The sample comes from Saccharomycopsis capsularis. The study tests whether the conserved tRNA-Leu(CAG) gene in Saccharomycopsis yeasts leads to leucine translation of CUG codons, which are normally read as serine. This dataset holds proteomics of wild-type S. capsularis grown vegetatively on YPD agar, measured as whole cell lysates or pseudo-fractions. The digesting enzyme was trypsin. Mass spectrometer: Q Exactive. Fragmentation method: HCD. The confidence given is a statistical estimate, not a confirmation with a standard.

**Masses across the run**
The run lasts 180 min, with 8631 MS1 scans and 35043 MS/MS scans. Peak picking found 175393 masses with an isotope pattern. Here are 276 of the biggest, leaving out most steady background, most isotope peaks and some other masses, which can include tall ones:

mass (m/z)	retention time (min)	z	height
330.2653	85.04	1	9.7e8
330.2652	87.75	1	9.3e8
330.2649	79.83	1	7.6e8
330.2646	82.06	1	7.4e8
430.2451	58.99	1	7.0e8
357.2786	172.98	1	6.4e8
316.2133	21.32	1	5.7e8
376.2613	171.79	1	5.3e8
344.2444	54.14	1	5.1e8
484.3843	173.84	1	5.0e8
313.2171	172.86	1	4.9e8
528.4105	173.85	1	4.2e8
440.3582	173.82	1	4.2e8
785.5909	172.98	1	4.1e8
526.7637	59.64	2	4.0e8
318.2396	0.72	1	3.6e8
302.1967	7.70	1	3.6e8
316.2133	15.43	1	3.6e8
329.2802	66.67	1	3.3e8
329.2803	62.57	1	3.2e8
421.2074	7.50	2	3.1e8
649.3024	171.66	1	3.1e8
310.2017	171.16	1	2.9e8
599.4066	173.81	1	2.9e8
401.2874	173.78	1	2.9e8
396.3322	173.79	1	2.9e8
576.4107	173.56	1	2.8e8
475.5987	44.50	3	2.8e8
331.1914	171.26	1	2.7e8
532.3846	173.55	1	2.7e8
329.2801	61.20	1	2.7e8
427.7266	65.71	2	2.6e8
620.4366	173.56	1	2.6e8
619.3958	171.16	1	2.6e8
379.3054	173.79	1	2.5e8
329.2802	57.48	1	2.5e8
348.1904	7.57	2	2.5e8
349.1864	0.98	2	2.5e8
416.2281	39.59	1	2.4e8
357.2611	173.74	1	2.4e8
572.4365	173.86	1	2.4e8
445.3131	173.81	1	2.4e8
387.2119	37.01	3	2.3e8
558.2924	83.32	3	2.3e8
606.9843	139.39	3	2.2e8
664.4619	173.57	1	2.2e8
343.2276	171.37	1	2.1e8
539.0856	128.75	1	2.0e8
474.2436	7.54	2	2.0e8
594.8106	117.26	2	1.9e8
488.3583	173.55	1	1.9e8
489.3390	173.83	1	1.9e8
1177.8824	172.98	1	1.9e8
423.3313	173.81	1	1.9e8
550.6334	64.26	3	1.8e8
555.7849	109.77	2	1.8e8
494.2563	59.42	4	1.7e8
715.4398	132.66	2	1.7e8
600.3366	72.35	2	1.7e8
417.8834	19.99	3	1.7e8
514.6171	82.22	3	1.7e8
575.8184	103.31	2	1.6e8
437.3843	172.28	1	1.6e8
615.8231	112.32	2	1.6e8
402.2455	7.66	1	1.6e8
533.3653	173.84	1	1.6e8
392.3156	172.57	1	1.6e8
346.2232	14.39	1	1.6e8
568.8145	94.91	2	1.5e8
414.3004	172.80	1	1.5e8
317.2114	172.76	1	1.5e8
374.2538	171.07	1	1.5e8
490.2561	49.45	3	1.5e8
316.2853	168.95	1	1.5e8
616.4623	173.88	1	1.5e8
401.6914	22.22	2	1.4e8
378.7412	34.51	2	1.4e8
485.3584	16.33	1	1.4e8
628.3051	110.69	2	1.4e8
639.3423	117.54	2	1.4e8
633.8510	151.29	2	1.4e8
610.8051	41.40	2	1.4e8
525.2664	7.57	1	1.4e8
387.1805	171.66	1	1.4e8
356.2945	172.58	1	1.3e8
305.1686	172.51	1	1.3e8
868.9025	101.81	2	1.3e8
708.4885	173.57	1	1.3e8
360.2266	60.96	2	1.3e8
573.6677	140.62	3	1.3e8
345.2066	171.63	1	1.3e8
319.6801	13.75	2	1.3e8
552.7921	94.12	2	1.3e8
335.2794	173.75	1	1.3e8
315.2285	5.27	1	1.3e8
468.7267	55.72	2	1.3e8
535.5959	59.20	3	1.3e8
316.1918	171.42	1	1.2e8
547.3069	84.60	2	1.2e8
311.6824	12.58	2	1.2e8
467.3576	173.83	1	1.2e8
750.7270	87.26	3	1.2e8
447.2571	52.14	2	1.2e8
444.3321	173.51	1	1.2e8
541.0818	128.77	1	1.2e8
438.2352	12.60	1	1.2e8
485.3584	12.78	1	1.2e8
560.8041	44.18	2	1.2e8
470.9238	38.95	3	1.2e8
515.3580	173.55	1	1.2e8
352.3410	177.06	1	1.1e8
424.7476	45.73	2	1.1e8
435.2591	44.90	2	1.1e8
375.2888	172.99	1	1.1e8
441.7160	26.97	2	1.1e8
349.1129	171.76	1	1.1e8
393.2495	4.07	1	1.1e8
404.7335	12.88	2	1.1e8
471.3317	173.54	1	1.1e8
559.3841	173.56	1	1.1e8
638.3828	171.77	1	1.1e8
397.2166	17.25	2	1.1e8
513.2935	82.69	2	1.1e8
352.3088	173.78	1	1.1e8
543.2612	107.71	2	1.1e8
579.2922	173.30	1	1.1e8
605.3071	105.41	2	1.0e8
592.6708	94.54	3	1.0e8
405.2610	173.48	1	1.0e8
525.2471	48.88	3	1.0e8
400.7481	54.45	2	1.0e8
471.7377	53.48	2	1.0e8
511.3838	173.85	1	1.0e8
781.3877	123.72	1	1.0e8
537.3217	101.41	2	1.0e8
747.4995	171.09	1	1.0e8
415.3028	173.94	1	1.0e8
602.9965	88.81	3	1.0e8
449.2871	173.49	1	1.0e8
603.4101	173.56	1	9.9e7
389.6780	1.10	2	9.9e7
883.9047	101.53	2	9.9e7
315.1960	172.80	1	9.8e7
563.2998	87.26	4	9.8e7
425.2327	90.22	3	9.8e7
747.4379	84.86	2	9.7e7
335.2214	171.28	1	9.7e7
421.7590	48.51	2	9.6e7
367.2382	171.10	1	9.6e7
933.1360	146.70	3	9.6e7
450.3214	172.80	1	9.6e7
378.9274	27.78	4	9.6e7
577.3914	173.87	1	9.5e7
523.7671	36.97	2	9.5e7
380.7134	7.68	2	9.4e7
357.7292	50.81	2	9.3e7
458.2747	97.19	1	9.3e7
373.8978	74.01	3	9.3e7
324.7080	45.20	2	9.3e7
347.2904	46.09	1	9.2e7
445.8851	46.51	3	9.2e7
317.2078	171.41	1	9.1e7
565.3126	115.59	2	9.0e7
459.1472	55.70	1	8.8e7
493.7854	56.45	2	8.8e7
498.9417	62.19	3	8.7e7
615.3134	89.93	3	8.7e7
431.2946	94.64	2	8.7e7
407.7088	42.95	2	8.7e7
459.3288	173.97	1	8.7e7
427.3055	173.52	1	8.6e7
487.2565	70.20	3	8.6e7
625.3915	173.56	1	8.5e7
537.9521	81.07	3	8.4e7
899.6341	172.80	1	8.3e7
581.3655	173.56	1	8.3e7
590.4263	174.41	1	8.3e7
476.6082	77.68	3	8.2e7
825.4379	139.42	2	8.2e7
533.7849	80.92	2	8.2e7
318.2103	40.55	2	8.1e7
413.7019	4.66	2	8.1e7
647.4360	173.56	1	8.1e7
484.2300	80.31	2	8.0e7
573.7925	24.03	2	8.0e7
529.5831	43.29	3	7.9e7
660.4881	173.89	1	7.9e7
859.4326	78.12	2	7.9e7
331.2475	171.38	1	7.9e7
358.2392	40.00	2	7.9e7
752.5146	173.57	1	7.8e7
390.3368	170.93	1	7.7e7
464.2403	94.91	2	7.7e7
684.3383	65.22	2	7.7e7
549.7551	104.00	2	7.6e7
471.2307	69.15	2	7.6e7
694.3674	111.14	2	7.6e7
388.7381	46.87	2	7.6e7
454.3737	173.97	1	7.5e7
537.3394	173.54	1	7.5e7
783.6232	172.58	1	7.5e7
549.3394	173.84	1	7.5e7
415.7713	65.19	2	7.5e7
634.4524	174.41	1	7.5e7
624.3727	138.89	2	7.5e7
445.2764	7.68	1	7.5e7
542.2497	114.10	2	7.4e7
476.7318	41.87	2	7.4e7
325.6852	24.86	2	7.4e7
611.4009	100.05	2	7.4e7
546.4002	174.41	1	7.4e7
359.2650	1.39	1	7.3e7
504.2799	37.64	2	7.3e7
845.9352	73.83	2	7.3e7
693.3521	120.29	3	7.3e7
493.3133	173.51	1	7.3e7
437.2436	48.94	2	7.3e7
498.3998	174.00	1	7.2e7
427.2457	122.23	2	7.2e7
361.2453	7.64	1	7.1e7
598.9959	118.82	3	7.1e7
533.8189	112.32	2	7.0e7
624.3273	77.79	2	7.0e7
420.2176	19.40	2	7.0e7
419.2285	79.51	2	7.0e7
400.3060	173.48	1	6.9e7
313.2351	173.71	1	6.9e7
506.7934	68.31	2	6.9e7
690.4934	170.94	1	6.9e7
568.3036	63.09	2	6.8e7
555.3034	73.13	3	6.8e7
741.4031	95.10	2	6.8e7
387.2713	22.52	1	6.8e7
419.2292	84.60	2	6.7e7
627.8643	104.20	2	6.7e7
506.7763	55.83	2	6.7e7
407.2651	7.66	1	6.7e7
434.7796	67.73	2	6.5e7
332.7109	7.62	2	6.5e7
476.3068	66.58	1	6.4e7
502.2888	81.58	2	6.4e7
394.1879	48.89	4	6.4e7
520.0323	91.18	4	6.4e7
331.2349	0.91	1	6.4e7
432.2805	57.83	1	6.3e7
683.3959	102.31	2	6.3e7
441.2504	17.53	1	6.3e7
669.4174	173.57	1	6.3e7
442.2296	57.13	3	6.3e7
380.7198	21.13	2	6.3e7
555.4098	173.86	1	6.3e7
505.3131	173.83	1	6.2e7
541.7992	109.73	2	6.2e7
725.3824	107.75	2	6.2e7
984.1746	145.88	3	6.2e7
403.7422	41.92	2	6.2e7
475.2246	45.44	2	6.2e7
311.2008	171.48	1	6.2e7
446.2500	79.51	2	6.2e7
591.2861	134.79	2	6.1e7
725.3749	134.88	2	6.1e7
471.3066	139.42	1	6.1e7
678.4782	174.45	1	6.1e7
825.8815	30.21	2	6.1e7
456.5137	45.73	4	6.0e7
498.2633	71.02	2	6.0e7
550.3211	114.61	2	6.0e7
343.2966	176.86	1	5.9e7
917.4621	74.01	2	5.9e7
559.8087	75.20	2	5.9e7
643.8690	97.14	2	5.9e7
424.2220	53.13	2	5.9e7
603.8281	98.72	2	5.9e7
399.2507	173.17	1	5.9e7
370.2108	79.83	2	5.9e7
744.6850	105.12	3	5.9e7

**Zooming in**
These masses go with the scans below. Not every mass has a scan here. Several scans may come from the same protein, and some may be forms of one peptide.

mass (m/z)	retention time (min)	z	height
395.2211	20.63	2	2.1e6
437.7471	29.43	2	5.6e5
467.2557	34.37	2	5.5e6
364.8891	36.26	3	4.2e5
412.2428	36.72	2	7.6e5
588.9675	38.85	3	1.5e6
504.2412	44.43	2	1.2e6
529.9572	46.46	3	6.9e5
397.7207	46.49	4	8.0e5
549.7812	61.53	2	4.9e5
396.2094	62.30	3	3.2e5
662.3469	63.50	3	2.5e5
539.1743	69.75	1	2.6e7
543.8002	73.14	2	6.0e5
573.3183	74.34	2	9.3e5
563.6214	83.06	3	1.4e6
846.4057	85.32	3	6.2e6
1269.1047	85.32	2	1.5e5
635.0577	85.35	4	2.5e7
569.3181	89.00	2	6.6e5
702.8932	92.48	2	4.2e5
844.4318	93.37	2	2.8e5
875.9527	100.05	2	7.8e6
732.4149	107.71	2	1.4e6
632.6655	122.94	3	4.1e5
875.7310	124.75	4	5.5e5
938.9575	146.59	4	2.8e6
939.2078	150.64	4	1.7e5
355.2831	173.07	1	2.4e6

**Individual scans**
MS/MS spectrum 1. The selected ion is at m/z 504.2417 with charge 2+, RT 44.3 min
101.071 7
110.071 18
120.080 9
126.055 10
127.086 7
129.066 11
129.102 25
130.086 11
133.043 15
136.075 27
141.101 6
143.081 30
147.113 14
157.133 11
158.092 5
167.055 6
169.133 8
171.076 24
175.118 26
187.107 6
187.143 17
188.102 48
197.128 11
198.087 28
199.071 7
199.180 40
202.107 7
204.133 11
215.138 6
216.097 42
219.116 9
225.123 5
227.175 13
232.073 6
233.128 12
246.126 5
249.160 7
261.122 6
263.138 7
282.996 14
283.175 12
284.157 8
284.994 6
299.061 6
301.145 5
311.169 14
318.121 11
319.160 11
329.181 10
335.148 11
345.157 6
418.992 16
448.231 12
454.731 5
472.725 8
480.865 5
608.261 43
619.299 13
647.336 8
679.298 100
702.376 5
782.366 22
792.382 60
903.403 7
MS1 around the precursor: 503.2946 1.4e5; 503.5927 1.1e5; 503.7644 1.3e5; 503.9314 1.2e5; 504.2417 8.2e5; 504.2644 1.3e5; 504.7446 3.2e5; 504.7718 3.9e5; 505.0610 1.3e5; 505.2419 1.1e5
What each peak is: y1 175.118, y2 335.148, y3 448.231, y4 608.261, y5 679.298, y6 792.382, b2 216.097, b3 329.181, y1-NH3 158.092, y2-NH3 318.121, b2-H2O 198.087, b2-NH3 199.071, b3-H2O 311.169, a2 188.102, TL-CO internal 187.143, TL-H2O internal 197.128, TL internal 215.138, AC[Carbamidomethyl] internal 232.073, LAC[Carbamidomethyl] internal 345.157, immonium C(cam) 133.043
Best candidate: NTLAC[Carbamidomethyl]LC[Carbamidomethyl]R [confident, 99%]
Protein: Succinate dehydrogenase [ubiquinone] iron-sulfur subunit, mitochondrial (DASC09_049150, A0AAV5QSM2, Saccharomycopsis crataegensis)

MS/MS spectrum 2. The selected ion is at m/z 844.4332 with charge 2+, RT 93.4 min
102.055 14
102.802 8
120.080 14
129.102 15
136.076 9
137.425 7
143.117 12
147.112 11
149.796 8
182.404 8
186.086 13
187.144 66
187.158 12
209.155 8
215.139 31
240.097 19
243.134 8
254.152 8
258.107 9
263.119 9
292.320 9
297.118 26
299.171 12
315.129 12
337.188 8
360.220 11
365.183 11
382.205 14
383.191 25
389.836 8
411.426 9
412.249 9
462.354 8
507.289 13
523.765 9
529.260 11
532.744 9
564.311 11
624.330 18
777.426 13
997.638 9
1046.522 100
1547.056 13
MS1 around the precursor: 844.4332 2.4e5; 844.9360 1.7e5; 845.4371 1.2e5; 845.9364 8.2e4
What each peak is: y1 147.112, y3 360.220, y4 507.289, y5 564.311, y7 777.426, y10 1046.522, y10 2+ 523.765, b2 215.139, b5 529.260, y1-H2O 129.102, b6-H2O 624.330, a2 187.144, QG internal 186.086, EQ-H2O internal 240.097, LE internal 243.134, EQ internal 258.107, EQG-H2O internal 297.118, QGL internal 299.171, EQG internal 315.129, LPGD internal 383.191, immonium E 102.055, immonium F 120.080
Best candidate: TLEQGLPGDNVGFNVK [confident, 99%]
Protein: Translation elongation factor 1-alpha (A9QGY8, Saccharomycopsis capsularis)

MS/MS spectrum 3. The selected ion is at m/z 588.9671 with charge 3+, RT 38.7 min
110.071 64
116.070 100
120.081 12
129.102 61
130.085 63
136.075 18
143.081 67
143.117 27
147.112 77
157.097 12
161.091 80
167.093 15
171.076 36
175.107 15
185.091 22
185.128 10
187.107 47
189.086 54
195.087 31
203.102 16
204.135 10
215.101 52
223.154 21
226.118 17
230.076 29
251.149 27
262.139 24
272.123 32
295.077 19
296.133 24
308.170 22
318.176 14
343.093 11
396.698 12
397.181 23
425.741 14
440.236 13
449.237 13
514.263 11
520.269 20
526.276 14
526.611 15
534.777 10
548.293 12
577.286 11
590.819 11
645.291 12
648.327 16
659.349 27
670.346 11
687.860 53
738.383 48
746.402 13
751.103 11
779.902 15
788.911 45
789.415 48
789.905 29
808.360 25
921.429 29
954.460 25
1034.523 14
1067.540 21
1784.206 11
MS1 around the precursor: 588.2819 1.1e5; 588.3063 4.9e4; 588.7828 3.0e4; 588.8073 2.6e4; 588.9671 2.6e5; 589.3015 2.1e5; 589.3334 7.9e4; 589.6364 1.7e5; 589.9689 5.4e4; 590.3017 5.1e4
What each peak is: y1 147.112, y2 262.139, y8 954.460, y9 1067.540, y10 2+ 590.819, y11 2+ 659.349, y12 2+ 687.860, y13 2+ 738.383, y14 2+ 788.911, y14 3+ 526.276, b2 189.086, y1-H2O 129.102, y1-NH3 130.085, y14-H2O 2+ 779.902, b2-H2O 171.076, b3-H2O 272.123, a2 161.091, TGH internal 296.133, GHL internal 308.170, TTGH internal 397.181, immonium H 110.071, immonium Y 136.075, y14 3+ 13C 526.611, y14 2+ 13C 789.415
Best candidate: STTTGHLIYK[Methyl]C[Carbamidomethyl]GGIDK [possible, 60%] / STTTGHLIYKC[Carbamidomethyl]GGID[Methyl]K [unlikely, 20%]
Protein: Elongation factor 1-alpha (DASC09_009800, A0AAV5QFD5, Saccharomycopsis crataegensis), if the peptide is right

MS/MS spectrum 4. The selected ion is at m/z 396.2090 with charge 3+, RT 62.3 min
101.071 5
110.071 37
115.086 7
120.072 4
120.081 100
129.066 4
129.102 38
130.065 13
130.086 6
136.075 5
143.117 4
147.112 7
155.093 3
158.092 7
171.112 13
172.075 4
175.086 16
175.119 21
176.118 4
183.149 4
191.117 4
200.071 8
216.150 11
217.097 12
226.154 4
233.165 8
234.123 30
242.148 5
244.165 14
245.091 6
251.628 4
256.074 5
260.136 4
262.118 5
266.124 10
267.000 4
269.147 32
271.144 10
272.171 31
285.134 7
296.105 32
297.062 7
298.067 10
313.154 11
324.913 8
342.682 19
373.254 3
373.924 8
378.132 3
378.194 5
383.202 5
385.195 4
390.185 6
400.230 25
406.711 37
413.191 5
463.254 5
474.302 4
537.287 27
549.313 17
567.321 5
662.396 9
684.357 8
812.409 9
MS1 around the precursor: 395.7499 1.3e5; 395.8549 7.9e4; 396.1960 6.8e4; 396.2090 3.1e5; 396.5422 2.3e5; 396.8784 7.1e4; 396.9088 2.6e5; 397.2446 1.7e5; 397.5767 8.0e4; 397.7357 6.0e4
What each peak is: y1 175.119, y2 272.171, y3 400.230, y4 537.287, y4 2+ 269.147, y5 684.357, y5 2+ 342.682, y7 812.409, y7 2+ 406.711, y8 2+ 463.254, b2 262.118, y1-NH3 158.092, y3-NH3 383.202, b2-NH3 245.091, b7-H2O 2+ 385.195, a2 234.123, GA internal 129.066, IG-CO internal 143.117, IG internal 171.112, IGA internal 242.148, HQ internal 266.124, FH internal 285.134, FHQ internal 413.191, immonium Q 101.071, immonium H 110.071, immonium F 120.081
Best candidate: NFIGAFHQPR [confident, 99%]
Protein: Pentafunctional AROM polypeptide (DASC09_047580, A0AAV5QRL4, Saccharomycopsis crataegensis)

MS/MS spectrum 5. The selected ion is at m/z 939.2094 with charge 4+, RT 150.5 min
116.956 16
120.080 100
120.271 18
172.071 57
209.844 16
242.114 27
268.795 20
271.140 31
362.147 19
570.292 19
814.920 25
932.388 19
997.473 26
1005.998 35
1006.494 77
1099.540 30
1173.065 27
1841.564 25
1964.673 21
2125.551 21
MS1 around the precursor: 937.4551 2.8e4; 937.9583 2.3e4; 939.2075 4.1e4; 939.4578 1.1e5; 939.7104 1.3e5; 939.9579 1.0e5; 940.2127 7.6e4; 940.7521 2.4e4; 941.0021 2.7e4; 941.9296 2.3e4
What each peak is: y5 570.292, y14 2+ 814.920, y18 2+ 1006.494, y20 2+ 1099.540, y21 2+ 1173.065, b2 172.071, b3 271.140, immonium F 120.080
Best candidate: GNVFTNYQTGTILFGEPATNAQ[Deamidated]HSFFQLVHQGTK [unlikely, 20%] / GNVFTNYQTGTILFGEPATNAQHSFFQ[Deamidated]LVHQGTK [unlikely, 20%] / GNVFTNYQTGTILFGEPATN[Deamidated]AQHSFFQLVHQGTK [unlikely, 10%]
Protein: Glucose-6-phosphate isomerase (DASC09_046100, A0AAV5QQR8, Saccharomycopsis crataegensis), if the peptide is right

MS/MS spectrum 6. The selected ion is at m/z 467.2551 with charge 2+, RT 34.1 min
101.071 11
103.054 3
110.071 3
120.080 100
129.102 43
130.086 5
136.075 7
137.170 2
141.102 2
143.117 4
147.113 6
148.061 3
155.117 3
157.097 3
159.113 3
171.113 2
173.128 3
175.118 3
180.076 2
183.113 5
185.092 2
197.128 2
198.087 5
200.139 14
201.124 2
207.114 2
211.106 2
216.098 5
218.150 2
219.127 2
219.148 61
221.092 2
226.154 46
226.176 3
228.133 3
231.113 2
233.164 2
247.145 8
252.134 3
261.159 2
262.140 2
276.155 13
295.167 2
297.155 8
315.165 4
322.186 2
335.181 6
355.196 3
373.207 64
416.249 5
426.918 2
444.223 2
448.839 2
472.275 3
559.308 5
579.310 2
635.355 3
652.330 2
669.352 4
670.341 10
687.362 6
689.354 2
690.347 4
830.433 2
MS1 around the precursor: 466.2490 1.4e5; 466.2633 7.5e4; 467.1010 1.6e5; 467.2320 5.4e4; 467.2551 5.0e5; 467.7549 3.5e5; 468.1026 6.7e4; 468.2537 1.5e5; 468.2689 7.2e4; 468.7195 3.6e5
What each peak is: no ion series assigned
Best candidate: no peptide assigned

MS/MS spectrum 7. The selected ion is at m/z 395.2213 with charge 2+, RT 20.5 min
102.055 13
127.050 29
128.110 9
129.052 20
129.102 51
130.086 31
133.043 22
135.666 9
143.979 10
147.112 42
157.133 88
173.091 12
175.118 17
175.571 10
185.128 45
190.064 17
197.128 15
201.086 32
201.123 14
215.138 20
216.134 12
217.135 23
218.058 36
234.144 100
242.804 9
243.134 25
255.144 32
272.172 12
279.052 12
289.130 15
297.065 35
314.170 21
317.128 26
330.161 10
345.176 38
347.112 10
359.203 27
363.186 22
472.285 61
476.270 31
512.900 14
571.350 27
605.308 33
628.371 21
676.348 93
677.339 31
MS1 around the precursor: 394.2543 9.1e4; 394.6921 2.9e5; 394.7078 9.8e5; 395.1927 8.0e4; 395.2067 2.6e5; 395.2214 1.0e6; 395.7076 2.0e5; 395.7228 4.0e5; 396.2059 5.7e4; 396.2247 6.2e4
What each peak is: y1 147.112, y2 234.144, y3 363.186, y4 476.270, y5 605.308, y6 676.348, b2 185.128, b3 314.170, y1-H2O 129.102, y1-NH3 130.086, y2-H2O 216.134, y3-H2O 345.176, y6-NH3 2+ 330.161, a2 157.133, AE-CO internal 173.091, AE internal 201.086, EI-CO internal 215.138, EI internal 243.134, immonium E 102.055
Best candidate: IAEIESK [confident, 99%]
Protein: Num1 protein (DASC09_022930, A0AAV5QJE8, Saccharomycopsis crataegensis)

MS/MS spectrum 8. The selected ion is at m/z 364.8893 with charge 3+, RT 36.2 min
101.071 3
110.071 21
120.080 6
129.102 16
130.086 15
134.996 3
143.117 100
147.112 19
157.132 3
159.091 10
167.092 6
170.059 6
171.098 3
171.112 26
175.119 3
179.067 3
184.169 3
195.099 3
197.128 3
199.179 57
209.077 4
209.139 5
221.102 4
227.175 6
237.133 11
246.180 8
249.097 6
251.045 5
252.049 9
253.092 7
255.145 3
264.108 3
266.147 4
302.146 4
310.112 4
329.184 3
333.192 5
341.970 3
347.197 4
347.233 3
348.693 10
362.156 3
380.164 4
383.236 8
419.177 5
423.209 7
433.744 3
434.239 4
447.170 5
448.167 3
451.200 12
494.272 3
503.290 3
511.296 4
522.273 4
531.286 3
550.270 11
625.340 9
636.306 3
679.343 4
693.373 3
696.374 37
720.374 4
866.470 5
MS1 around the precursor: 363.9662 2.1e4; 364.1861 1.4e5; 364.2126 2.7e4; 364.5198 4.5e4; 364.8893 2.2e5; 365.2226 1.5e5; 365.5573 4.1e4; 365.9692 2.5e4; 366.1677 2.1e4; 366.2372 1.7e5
What each peak is: y1 147.112, y2 246.180, y3 383.236, y4 511.296, y5 625.340, y6 696.374, y6 2+ 348.693, y8 866.470, y8 2+ 433.744, b2 227.175, y1-H2O 129.102, y1-NH3 130.086, y4-NH3 494.272, y6-NH3 679.343, a2 199.179, NQH internal 380.164, ANQH internal 451.200, immonium Q 101.071, immonium H 110.071
Best candidate: IIGIANQHVK [confident, 99%]
Protein: Pentafunctional AROM polypeptide (DASC09_047580, A0AAV5QRL4, Saccharomycopsis crataegensis)

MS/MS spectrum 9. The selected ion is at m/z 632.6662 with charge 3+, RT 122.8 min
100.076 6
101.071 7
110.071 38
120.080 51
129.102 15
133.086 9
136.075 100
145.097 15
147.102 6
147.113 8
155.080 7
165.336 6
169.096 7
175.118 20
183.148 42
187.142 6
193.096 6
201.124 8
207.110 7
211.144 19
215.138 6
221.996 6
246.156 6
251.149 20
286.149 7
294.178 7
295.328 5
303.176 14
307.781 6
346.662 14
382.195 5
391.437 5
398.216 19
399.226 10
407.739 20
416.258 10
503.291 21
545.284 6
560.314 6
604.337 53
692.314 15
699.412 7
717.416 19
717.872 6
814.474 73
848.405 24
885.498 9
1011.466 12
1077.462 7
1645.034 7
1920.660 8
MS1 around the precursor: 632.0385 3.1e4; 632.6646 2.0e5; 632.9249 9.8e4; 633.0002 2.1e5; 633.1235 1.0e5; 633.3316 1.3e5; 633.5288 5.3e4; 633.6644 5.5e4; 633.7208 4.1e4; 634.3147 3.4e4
What each peak is: y1 175.118, y2 246.156, y3 303.176, y4 416.258, y5 503.291, y6 604.337, y7 717.416, y8 814.474, y8 2+ 407.739, y9 885.498, b2 251.149, b3 398.216, b4 545.284, b5 692.314, b5 2+ 346.662, b7 848.405, b8 1011.466, y3-NH3 286.149, y7-H2O 699.412, y8-NH3 2+ 399.226, AP internal 169.096, PL-CO internal 183.148, LT-CO internal 187.142, SI internal 201.124, PL internal 211.144, LT internal 215.138, immonium H 110.071, immonium F 120.080, immonium Y 136.075
Best candidate: LHFFM[Oxidation]VGYAPLTSIGAR [confident, 99%]
Protein: Tubulin beta chain (Q9HGV8, Saccharomycopsis capsularis)

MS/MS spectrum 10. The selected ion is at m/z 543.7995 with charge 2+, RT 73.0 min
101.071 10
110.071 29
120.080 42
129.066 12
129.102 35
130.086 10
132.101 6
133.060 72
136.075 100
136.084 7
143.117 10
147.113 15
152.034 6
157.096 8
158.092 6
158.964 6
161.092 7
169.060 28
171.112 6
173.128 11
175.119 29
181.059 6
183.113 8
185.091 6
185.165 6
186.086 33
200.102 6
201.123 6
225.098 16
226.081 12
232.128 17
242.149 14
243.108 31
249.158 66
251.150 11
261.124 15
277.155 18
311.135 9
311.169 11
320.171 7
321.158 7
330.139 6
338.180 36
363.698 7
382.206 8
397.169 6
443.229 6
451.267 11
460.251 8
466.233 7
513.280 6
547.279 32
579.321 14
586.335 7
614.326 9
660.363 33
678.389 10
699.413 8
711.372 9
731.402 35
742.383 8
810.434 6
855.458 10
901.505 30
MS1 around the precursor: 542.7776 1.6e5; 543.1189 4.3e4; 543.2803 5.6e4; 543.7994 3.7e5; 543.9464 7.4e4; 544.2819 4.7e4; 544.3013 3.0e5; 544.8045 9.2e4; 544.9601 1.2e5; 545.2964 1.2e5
What each peak is: y1 175.119, y4 460.251, y5 547.279, y6 660.363, y7 731.402, y9 901.505, b2 186.086, b3 243.108, y3-NH3 330.139, y4-NH3 443.229, b2-NH3 169.060, b3-H2O 225.098, b3-NH3 226.081, b4-H2O 338.180, a2 158.092, GLA internal 242.149, immonium Q 101.071
Best candidate: GQGLALSLGDR [confident, 98%]
Protein: Coatomer subunit beta (DASC09_037740, A0AAV5QPU6, Saccharomycopsis crataegensis)

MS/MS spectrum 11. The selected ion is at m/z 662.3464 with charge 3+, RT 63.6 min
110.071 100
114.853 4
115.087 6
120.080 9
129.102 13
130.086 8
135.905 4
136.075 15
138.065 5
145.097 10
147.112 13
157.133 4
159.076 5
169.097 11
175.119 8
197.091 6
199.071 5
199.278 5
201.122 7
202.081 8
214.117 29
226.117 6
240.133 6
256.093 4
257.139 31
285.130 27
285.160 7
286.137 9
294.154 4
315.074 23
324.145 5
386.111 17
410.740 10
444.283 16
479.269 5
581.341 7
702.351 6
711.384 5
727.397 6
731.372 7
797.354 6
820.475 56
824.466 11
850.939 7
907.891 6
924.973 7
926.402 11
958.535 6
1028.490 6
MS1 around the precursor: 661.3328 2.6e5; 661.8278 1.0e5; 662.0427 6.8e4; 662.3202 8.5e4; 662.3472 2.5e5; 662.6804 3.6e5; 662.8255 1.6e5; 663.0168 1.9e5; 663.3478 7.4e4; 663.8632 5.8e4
What each peak is: y1 175.119, y4 444.283, y5 581.341, y8 820.475, y8 2+ 410.740, y9 2+ 479.269, y16 2+ 850.939, b2 285.130, b9 1028.490, a2 257.139, PA internal 169.097, TV internal 201.122, VN internal 214.117, PQ internal 226.117, PAA internal 240.133, HGV internal 294.154, immonium H 110.071, immonium F 120.080
Best candidate: HFTVNFGPQHPAAHGVLR [probable, 90%]
Protein: NADH-quinone oxidoreductase subunit D domain-containing protein (DASC09_020550, A0AAV5QK23, Saccharomycopsis crataegensis)

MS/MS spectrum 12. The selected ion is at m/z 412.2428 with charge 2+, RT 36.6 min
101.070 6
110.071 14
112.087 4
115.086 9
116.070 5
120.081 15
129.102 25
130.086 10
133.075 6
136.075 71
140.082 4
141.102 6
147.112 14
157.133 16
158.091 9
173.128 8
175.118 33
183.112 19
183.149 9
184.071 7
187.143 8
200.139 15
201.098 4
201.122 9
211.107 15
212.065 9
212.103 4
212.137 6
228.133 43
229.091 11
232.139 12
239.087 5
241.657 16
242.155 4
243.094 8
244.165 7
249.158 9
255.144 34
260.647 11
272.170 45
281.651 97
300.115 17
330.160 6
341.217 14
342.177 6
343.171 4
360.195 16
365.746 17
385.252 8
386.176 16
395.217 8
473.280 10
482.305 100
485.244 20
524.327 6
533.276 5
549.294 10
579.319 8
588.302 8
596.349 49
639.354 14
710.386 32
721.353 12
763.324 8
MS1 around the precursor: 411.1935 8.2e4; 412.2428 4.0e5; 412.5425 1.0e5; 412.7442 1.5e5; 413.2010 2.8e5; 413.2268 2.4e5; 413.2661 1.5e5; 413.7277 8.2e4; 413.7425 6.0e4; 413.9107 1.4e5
What each peak is: y1 175.118, y2 272.170, y3 385.252, y4 482.305, y4 2+ 241.657, y5 596.349, y6 710.386, b2 228.133, b3 342.177, y1-NH3 158.091, y2-NH3 255.144, y5-NH3 579.319, b2-NH3 211.107, a2 200.139, immonium R-NH3 112.087
Best candidate: INNPIPR [confident, 99%]
Protein: Lsb3 protein (DASC09_010970, A0AAV5QGL8, Saccharomycopsis crataegensis)

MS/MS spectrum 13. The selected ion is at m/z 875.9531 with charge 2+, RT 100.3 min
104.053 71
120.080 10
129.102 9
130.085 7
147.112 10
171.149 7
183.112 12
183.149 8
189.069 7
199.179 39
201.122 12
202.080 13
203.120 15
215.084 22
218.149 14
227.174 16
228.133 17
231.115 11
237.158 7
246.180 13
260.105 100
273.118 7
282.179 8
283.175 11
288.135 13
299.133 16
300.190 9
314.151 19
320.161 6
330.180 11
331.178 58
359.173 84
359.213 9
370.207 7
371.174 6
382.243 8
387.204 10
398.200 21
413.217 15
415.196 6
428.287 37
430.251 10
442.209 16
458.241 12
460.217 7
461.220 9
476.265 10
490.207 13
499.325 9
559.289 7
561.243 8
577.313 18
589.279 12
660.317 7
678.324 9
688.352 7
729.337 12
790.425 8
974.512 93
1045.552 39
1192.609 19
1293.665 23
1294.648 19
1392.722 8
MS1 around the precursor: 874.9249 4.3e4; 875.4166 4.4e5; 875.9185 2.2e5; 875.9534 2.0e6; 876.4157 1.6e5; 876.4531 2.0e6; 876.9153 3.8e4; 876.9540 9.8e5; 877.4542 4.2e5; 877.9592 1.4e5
What each peak is: y1 147.112, y2 246.180, y4 476.265, y5 577.313, y7 790.425, y9 974.512, y10 1045.552, y11 1192.609, y12 1293.665, y13 1392.722, b3 260.105, b4 359.173, b5 458.241, b6 559.289, y1-H2O 129.102, y1-NH3 130.085, b7-H2O 688.352, a4 331.178, VT-H2O internal 183.112, GM internal 189.069, VT internal 201.122, SN internal 202.080, MV-CO internal 203.120, MV internal 231.115, VVT-H2O internal 282.179, GMV internal 288.135, PSN internal 299.133, VVT internal 300.190, TFA internal 320.161, MVV internal 330.180, GMVV internal 387.204, PSNV internal 398.200, immonium M 104.053, immonium F 120.080
Best candidate: AGMVVTFAPSNVTTEVK [confident, 99%]
Protein: Translation elongation factor 1-alpha (A9QGY8, Saccharomycopsis capsularis)

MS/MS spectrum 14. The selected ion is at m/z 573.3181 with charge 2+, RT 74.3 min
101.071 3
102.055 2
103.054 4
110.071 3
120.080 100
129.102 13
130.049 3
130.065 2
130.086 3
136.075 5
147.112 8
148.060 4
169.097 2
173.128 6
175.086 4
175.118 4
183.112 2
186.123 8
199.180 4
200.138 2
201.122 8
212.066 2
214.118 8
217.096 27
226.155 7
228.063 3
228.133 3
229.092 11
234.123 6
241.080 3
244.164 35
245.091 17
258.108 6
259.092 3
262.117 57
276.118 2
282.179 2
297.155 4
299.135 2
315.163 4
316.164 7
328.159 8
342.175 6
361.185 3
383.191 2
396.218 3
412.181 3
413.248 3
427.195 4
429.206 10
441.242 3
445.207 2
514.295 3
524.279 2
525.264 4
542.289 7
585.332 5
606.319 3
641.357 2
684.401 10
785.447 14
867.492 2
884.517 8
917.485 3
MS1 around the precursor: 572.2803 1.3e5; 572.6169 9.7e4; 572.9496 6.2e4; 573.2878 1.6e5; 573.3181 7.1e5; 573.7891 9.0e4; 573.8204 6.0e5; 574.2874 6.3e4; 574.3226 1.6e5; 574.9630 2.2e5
What each peak is: y1 147.112, y2 244.164, y5 585.332, y6 684.401, y7 785.447, y8 884.517, b2 262.117, b3 361.185, y1-H2O 129.102, y1-NH3 130.086, y2-H2O 226.155, y8-NH3 867.492, b2-NH3 245.091, b4-NH3 445.207, a2 234.123, VT-CO internal 173.128, VT-H2O internal 183.112, NV-CO internal 186.123, NI-CO internal 200.138, VT internal 201.122, NV internal 214.118, NI internal 228.133, NN internal 229.092, NVT-H2O internal 297.155, NVT internal 315.163, VNN internal 328.159, NNI internal 342.175, TVNN internal 429.206, VNNI internal 441.242, immonium F 120.080
Best candidate: FNVTVNNIPK [confident, 99%]
Protein: CDP-diacylglycerol--serine O-phosphatidyltransferase (DASC09_007180, A0AAV5QEY0, Saccharomycopsis crataegensis)

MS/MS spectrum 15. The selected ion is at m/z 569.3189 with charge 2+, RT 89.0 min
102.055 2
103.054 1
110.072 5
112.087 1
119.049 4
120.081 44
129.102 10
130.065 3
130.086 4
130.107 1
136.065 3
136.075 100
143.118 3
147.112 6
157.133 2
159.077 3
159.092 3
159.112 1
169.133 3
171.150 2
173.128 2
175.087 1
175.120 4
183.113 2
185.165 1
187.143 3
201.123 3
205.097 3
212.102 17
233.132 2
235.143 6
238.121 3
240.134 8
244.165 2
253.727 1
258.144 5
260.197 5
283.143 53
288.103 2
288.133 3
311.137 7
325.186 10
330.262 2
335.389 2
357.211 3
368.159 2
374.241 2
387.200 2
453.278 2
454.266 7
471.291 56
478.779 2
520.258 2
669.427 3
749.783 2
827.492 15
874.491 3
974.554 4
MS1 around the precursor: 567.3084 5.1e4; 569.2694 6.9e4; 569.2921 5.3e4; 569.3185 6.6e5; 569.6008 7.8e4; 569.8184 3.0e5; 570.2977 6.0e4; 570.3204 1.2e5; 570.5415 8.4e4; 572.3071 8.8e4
What each peak is: y1 147.112, y2 260.197, y3 374.241, y4 471.291, y6 669.427, y8 827.492, y9 974.554, b2 311.137, b3 368.159, y1-H2O 129.102, y1-NH3 130.086, y3-NH3 357.211, y4-H2O 453.278, y4-NH3 454.266, y9-H2O 2+ 478.779, a2 283.143, GT internal 159.077, TV-CO internal 173.128, TV-H2O internal 183.113, TV internal 201.123, FG internal 205.097, PN internal 212.102, GTV-H2O internal 240.134, GTV internal 258.144, PNL internal 325.186, immonium F 120.081, immonium Y 136.075
Best candidate: YFGTVVPNLK [confident, 99%]
Protein: 5-methyltetrahydropteroyltriglutamate--homocysteine S-methyltransferase (DASC09_046730, A0AAV5QT74, Saccharomycopsis crataegensis)

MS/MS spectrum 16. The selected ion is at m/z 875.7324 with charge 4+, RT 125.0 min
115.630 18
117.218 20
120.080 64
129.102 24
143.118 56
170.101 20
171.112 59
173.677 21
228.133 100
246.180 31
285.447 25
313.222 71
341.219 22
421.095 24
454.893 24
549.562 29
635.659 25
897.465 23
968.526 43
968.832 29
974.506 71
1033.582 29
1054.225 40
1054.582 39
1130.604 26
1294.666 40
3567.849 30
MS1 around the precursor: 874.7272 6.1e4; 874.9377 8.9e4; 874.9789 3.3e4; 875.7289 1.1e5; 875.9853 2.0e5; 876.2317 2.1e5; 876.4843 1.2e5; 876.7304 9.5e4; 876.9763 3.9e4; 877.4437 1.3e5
What each peak is: y2 246.180, y9 974.506, b2 171.112, b3 228.133, b4 341.219, b22 2+ 1054.582, y1-H2O 129.102, a2 143.118, a4 313.222, immonium F 120.080
Best candidate: IGGIGTVPVGRVETGVIKAGM[Oxidation]VVTFAPSNVTTEVK [possible, 60%]
Protein: Translation elongation factor 1-alpha (A9QGY8, Saccharomycopsis capsularis), if the peptide is right

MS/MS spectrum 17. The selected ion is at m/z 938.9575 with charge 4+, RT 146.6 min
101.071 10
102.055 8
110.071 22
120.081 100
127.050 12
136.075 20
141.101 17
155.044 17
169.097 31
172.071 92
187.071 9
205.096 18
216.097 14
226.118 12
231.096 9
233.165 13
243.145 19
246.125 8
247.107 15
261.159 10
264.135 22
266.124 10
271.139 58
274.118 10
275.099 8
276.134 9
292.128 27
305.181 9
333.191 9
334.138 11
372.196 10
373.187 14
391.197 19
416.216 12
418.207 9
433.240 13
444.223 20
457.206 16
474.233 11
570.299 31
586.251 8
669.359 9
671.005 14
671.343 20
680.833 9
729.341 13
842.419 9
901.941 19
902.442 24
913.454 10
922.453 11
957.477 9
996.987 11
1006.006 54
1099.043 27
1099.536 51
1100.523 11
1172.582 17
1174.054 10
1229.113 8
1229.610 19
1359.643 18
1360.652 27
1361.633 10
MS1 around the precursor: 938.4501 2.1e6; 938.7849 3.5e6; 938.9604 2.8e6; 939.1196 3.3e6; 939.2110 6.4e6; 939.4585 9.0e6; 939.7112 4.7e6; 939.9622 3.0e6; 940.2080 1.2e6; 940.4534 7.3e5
What each peak is: y3 305.181, y4 433.240, y5 570.299, y6 669.359, y17 2+ 957.477, y18 2+ 1006.006, y18 3+ 671.005, y20 2+ 1099.043, y21 2+ 1172.582, y22 2+ 1229.113, b2 172.071, b3 271.139, b4 418.207, y4-NH3 416.216, y16-NH3 2+ 913.454, y18-H2O 2+ 996.987, b2-NH3 155.044, a3 243.145, PA-CO internal 141.101, PA internal 169.097, GE internal 187.071, FG internal 205.096, TN internal 216.097, LF-CO internal 233.165, LF internal 261.159, YQ-CO internal 264.135, QH internal 266.124, FQ internal 276.134, YQ internal 292.128, FGE internal 334.138, immonium Q 101.071, immonium E 102.055, immonium H 110.071, immonium F 120.081, immonium Y 136.075, y18 3+ 13C 671.343, y20 2+ 13C 1099.536, y22 2+ 13C 1229.610
Best candidate: GNVFTNYQTGTILFGEPATNAQHSFFQLVHQGTK [probable, 90%]
Protein: Glucose-6-phosphate isomerase (DASC09_046100, A0AAV5QQR8, Saccharomycopsis crataegensis)

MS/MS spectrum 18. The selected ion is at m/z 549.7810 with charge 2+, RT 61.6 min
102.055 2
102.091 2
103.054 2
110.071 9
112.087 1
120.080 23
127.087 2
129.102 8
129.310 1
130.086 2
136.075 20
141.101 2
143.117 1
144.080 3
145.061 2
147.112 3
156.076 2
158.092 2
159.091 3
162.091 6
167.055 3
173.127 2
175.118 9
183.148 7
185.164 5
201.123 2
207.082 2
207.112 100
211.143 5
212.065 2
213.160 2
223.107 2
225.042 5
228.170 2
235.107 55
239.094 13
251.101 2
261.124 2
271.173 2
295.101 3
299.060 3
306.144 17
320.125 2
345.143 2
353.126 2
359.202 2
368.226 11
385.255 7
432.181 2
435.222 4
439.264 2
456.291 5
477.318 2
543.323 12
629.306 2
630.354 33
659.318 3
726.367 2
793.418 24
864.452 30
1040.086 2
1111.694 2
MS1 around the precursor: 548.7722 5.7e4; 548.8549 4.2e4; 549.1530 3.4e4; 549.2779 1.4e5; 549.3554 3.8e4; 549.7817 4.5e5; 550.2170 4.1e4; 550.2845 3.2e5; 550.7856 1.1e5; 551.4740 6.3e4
What each peak is: y1 175.118, y3 385.255, y4 456.291, y5 543.323, y6 630.354, y7 793.418, y8 864.452, b2 235.107, b3 306.144, y1-NH3 158.092, y2-NH3 271.173, y3-NH3 368.226, y4-NH3 439.264, a2 207.112, PL-CO internal 183.148, PL internal 211.143, YS-CO internal 223.107, YS internal 251.101, immonium R-NH3 112.087, immonium F 120.080, immonium Y 136.075
Best candidate: SFAYSSAPLR [confident, 99%]
Protein: DNA-directed RNA polymerase subunit (DASC09_023300, A0AAV5QJ78, Saccharomycopsis crataegensis)

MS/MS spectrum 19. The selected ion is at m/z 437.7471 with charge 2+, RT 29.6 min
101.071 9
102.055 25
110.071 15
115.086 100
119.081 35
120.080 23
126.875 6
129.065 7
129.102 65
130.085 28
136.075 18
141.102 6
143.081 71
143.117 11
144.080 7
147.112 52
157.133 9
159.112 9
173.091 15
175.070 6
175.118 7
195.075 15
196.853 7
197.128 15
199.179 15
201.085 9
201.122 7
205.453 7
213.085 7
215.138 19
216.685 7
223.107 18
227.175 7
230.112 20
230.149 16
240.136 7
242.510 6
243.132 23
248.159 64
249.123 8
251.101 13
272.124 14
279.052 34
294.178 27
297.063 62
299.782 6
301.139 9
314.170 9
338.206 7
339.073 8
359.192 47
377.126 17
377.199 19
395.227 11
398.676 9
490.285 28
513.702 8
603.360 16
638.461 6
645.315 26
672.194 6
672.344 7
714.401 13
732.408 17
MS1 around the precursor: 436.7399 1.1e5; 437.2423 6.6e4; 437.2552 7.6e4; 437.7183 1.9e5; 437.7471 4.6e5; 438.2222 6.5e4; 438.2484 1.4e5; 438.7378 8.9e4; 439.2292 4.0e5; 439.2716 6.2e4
What each peak is: y1 147.112, y2 248.159, y3 377.199, y4 490.285, y5 603.360, y6 732.408, b2 143.081, b3 272.124, y1-H2O 129.102, y1-NH3 130.085, y2-H2O 230.149, y3-H2O 359.192, y6-H2O 714.401, a2 115.086, AEL internal 314.170, immonium E 102.055
Best candidate: AAELIETK [confident, 99%]
Protein: Multifunctional fusion protein (DASC09_034610, A0AAV5QNI9, Saccharomycopsis crataegensis)

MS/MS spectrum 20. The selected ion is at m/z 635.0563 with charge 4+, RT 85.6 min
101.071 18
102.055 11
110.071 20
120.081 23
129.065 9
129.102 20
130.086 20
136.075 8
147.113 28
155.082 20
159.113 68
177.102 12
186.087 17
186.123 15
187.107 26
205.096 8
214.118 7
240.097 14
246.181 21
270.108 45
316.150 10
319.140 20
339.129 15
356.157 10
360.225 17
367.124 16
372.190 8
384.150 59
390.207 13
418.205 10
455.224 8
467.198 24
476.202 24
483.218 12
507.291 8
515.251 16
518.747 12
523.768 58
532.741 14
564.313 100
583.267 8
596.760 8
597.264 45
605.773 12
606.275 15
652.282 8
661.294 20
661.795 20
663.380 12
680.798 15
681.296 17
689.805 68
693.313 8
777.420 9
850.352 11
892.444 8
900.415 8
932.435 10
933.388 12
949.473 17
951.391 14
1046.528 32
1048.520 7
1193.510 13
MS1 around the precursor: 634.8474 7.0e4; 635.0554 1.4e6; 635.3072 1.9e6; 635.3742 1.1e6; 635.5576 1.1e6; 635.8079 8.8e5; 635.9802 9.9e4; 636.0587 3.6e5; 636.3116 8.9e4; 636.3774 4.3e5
Against scan 2, this peptide measures about 849.34 Da heavier. Shared peaks include scan 2's y1, y3, y4, y5, y7, y10 and y10 2+.
What each peak is: y1 147.113, y2 246.181, y3 360.225, y4 507.291, y5 564.313, y6 663.380, y7 777.420, y8 892.444, y9 949.473, y10 1046.528, y10 2+ 523.768, b2 187.107, b3 316.150, b7 850.352, b8 951.391, b8 2+ 476.202, b9 2+ 532.741, b10 1193.510, b10 2+ 597.264, b11 2+ 661.294, b12 2+ 689.805, y1-H2O 129.102, y1-NH3 130.086, y9-NH3 932.435, y10-NH3 2+ 515.251, b8-H2O 933.388, b8-H2O 2+ 467.198, b11-H2O 2+ 652.282, b12-H2O 2+ 680.798, b12-NH3 2+ 681.296, a2 159.113, PG internal 155.082, GF-CO internal 177.102, QG internal 186.087, NV-CO internal 186.123, GF internal 205.096, NV internal 214.118, PGD internal 270.108, GFN internal 319.140, PGDN internal 384.150, NVGF internal 418.205, PGDNV internal 483.218, immonium Q 101.071, immonium E 102.055, immonium H 110.071, immonium F 120.081, b11 2+ 13C 661.795
Best candidate: SVEMHHETLEQGLPGDNVGFNVK [confident, 99%]
Protein: Translation elongation factor 1-alpha (A9QGY8, Saccharomycopsis capsularis)

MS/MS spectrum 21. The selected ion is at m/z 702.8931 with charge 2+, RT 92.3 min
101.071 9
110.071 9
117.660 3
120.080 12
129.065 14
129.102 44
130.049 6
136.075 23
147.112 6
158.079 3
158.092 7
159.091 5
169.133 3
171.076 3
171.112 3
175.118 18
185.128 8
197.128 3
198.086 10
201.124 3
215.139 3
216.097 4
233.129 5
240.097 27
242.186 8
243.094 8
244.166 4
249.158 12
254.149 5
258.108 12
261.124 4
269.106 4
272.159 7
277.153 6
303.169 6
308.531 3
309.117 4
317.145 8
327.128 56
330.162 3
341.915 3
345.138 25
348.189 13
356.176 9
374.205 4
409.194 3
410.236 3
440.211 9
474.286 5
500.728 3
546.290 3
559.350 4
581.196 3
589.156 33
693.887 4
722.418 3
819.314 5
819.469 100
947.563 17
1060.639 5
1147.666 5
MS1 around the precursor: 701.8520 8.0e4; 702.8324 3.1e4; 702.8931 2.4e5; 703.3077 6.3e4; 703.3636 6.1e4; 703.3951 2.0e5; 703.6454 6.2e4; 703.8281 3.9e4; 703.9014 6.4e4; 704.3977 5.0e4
What each peak is: y1 175.118, y5 559.350, y6 722.418, y7 819.469, y7 2+ 410.236, y8 947.563, y8 2+ 474.286, y9 1060.639, y10 1147.666, b1 130.049, b2 258.108, b3 345.138, y1-NH3 158.092, b2-H2O 240.097, b3-H2O 327.128, b4-H2O 440.211, a3 317.145, precursor-H2O 2+ 693.887, AV internal 171.112, LT-H2O internal 197.128, QS-H2O internal 198.086, SL internal 201.124, LT internal 215.139, QS internal 216.097, PY-CO internal 233.129, LK internal 242.186, YL-CO internal 249.158, TAV-H2O internal 254.149, PY internal 261.124, TAV internal 272.159, YL internal 277.153, PYL internal 374.205, PYLTA internal 546.290, immonium Q 101.071, immonium Y 136.075
Best candidate: [Acetyl]-SQSLKPYLTAVR [confident, 99%]
Protein: Actin-related protein 2/3 complex subunit 4 (DASC09_060440, A0AAV5QX68, Saccharomycopsis crataegensis)

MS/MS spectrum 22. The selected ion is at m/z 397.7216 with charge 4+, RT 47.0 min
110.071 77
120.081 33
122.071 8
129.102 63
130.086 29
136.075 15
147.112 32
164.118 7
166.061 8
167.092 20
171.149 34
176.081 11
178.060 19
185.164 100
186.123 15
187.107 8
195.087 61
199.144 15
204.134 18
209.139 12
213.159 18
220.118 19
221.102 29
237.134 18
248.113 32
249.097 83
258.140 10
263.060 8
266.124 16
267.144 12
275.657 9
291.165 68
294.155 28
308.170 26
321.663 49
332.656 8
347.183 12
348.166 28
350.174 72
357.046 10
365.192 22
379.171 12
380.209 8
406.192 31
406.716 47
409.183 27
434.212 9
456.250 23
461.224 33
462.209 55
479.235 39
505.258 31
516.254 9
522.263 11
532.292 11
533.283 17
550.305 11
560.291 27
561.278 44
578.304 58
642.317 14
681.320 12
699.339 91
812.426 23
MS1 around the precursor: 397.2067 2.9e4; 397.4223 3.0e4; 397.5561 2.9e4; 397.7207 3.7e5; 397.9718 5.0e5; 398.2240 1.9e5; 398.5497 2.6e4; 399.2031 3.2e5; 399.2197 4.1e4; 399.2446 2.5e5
What each peak is: y1 147.112, y2 204.134, y3 291.165, y4 406.192, y5 505.258, y6 642.317, y6 2+ 321.663, y7 699.339, y7 2+ 350.174, y8 812.426, y8 2+ 406.716, y9 2+ 456.250, b2 266.124, b3 365.192, b4 479.235, b5 578.304, y1-H2O 129.102, y1-NH3 130.086, y2-H2O 186.123, y2-NH3 187.107, y4-NH3 2+ 195.087, b2-H2O 248.113, b2-NH3 249.097, b3-H2O 347.183, b3-NH3 348.166, b4-H2O 461.224, b4-NH3 462.209, b5-H2O 560.291, b5-NH3 561.278, b7-NH3 2+ 380.209, a5 550.305, VV-CO internal 171.149, VI-CO internal 185.164, VV internal 199.144, HV-CO internal 209.139, VI internal 213.159, HV internal 237.134, GHV internal 294.155, IGH internal 308.170, GHVD internal 409.183, immonium H 110.071
Best candidate: QHVNVVVIGHVDSGK [confident, 99%]
Protein: Elongation factor 1-alpha (DASC09_009800, A0AAV5QFD5, Saccharomycopsis crataegensis)

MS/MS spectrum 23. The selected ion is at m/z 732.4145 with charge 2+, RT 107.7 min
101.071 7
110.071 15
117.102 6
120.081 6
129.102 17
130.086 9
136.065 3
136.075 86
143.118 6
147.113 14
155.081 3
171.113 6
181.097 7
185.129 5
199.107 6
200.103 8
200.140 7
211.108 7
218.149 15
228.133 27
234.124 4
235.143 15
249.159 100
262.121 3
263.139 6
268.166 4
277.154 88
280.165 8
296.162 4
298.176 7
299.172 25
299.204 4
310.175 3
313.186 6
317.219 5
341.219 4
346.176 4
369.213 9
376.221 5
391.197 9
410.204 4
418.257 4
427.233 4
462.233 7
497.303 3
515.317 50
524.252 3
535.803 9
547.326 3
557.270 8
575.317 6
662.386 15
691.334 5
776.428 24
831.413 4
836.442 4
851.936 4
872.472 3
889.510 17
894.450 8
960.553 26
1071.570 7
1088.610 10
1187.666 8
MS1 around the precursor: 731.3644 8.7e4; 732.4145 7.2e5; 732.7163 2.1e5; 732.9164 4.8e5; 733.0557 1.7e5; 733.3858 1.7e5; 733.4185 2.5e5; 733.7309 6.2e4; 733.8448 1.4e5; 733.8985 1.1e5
What each peak is: y1 147.113, y2 218.149, y3 317.219, y5 515.317, y6 662.386, y7 776.428, y8 889.510, y9 960.553, y10 1088.610, y11 1187.666, b2 277.154, b3 376.221, b5 575.317, y1-H2O 129.102, y1-NH3 130.086, y2-H2O 200.140, y3-H2O 299.204, y5-H2O 497.303, y10-NH3 1071.570, y10-H2O 2+ 535.803, a2 249.159, a5 547.326, VA-CO internal 143.118, VA internal 171.113, PT-H2O internal 181.097, AI internal 185.129, PT internal 199.107, QA internal 200.103, VQ internal 228.133, YV-CO internal 235.143, YV internal 263.139, PTV-H2O internal 280.165, PTV internal 298.176, VQA internal 299.172, QAI internal 313.186, FPT internal 346.176, PTVA internal 369.213, YVQ internal 391.197, YVQA internal 462.233, immonium Q 101.071, immonium F 120.081, immonium Y 136.075
Best candidate: IYVQAINFPTVAK [confident, 99%]
Protein: 5-aminolevulinate synthase (DASC09_037280, A0AAV5QQG8, Saccharomycopsis crataegensis)

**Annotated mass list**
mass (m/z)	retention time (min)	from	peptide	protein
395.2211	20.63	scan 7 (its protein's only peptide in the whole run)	IAEIESK	Num1 protein (A0AAV5QJE8) (rests on one peptide)
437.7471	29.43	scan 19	AAELIETK	Multifunctional fusion protein (A0AAV5QNI9)
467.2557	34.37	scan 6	unassigned	-
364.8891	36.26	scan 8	IIGIANQHVK	Pentafunctional AROM polypeptide (A0AAV5QRL4)
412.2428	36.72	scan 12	INNPIPR	Lsb3 protein (A0AAV5QGL8)
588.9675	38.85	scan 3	STTTGHLIYK[Methyl]C[Carbamidomethyl]GGIDK (uncertain)	Elongation factor 1-alpha (A0AAV5QFD5), if the peptide is right
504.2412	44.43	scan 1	NTLAC[Carbamidomethyl]LC[Carbamidomethyl]R	Succinate dehydrogenase [ubiquinone] iron-sulfur subunit, mitochondrial (A0AAV5QSM2)
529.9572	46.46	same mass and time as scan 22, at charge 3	QHVNVVVIGHVDSGK	Elongation factor 1-alpha (A0AAV5QFD5)
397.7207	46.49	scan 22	QHVNVVVIGHVDSGK	Elongation factor 1-alpha (A0AAV5QFD5)
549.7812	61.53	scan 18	SFAYSSAPLR	DNA-directed RNA polymerase subunit (A0AAV5QJ78)
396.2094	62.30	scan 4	NFIGAFHQPR	Pentafunctional AROM polypeptide (A0AAV5QRL4)
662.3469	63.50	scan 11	HFTVNFGPQHPAAHGVLR	NADH-quinone oxidoreductase subunit D domain-containing protein (A0AAV5QK23)
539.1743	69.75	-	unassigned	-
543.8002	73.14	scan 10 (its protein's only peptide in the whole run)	GQGLALSLGDR	Coatomer subunit beta (A0AAV5QPU6) (rests on one peptide)
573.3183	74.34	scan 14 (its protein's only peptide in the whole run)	FNVTVNNIPK	CDP-diacylglycerol--serine O-phosphatidyltransferase (A0AAV5QEY0) (rests on one peptide)
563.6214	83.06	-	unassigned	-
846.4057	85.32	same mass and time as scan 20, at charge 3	SVEMHHETLEQGLPGDNVGFNVK	Translation elongation factor 1-alpha (A9QGY8)
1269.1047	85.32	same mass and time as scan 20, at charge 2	SVEMHHETLEQGLPGDNVGFNVK	Translation elongation factor 1-alpha (A9QGY8)
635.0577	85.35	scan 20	SVEMHHETLEQGLPGDNVGFNVK	Translation elongation factor 1-alpha (A9QGY8)
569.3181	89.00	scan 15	YFGTVVPNLK	5-methyltetrahydropteroyltriglutamate--homocysteine S-methyltransferase (A0AAV5QT74)
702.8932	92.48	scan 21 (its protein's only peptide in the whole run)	[Acetyl]-SQSLKPYLTAVR	Actin-related protein 2/3 complex subunit 4 (A0AAV5QX68) (rests on one peptide)
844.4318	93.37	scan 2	TLEQGLPGDNVGFNVK	Translation elongation factor 1-alpha (A9QGY8)
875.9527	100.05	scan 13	AGMVVTFAPSNVTTEVK	Translation elongation factor 1-alpha (A9QGY8)
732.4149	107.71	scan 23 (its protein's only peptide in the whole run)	IYVQAINFPTVAK	5-aminolevulinate synthase (A0AAV5QQG8) (rests on one peptide)
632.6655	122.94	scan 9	LHFFM[Oxidation]VGYAPLTSIGAR	Tubulin beta chain (Q9HGV8)
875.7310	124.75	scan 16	IGGIGTVPVGRVETGVIKAGM[Oxidation]VVTFAPSNVTTEVK (uncertain)	Translation elongation factor 1-alpha (A9QGY8), if the peptide is right
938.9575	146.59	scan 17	GNVFTNYQTGTILFGEPATNAQHSFFQLVHQGTK	Glucose-6-phosphate isomerase (A0AAV5QQR8)
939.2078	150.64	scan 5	GNVFTNYQTGTILFGEPATNAQ[Deamidated]HSFFQLVHQGTK (only a guess)	Glucose-6-phosphate isomerase (A0AAV5QQR8), if the peptide is right
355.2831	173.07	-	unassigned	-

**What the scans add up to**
- Scans 2, 13 and 20: 3 peptides of Translation elongation factor 1-alpha (A9QGY8, Saccharomycopsis capsularis). These scans cover residues 173-212 of its 325 residues. Scan 16 may belong here too.
- Scans 4 and 8: 2 peptides of Pentafunctional AROM polypeptide (DASC09_047580, A0AAV5QRL4, Saccharomycopsis crataegensis). These scans cover residues 159-168 and 727-736 of its 1532 residues.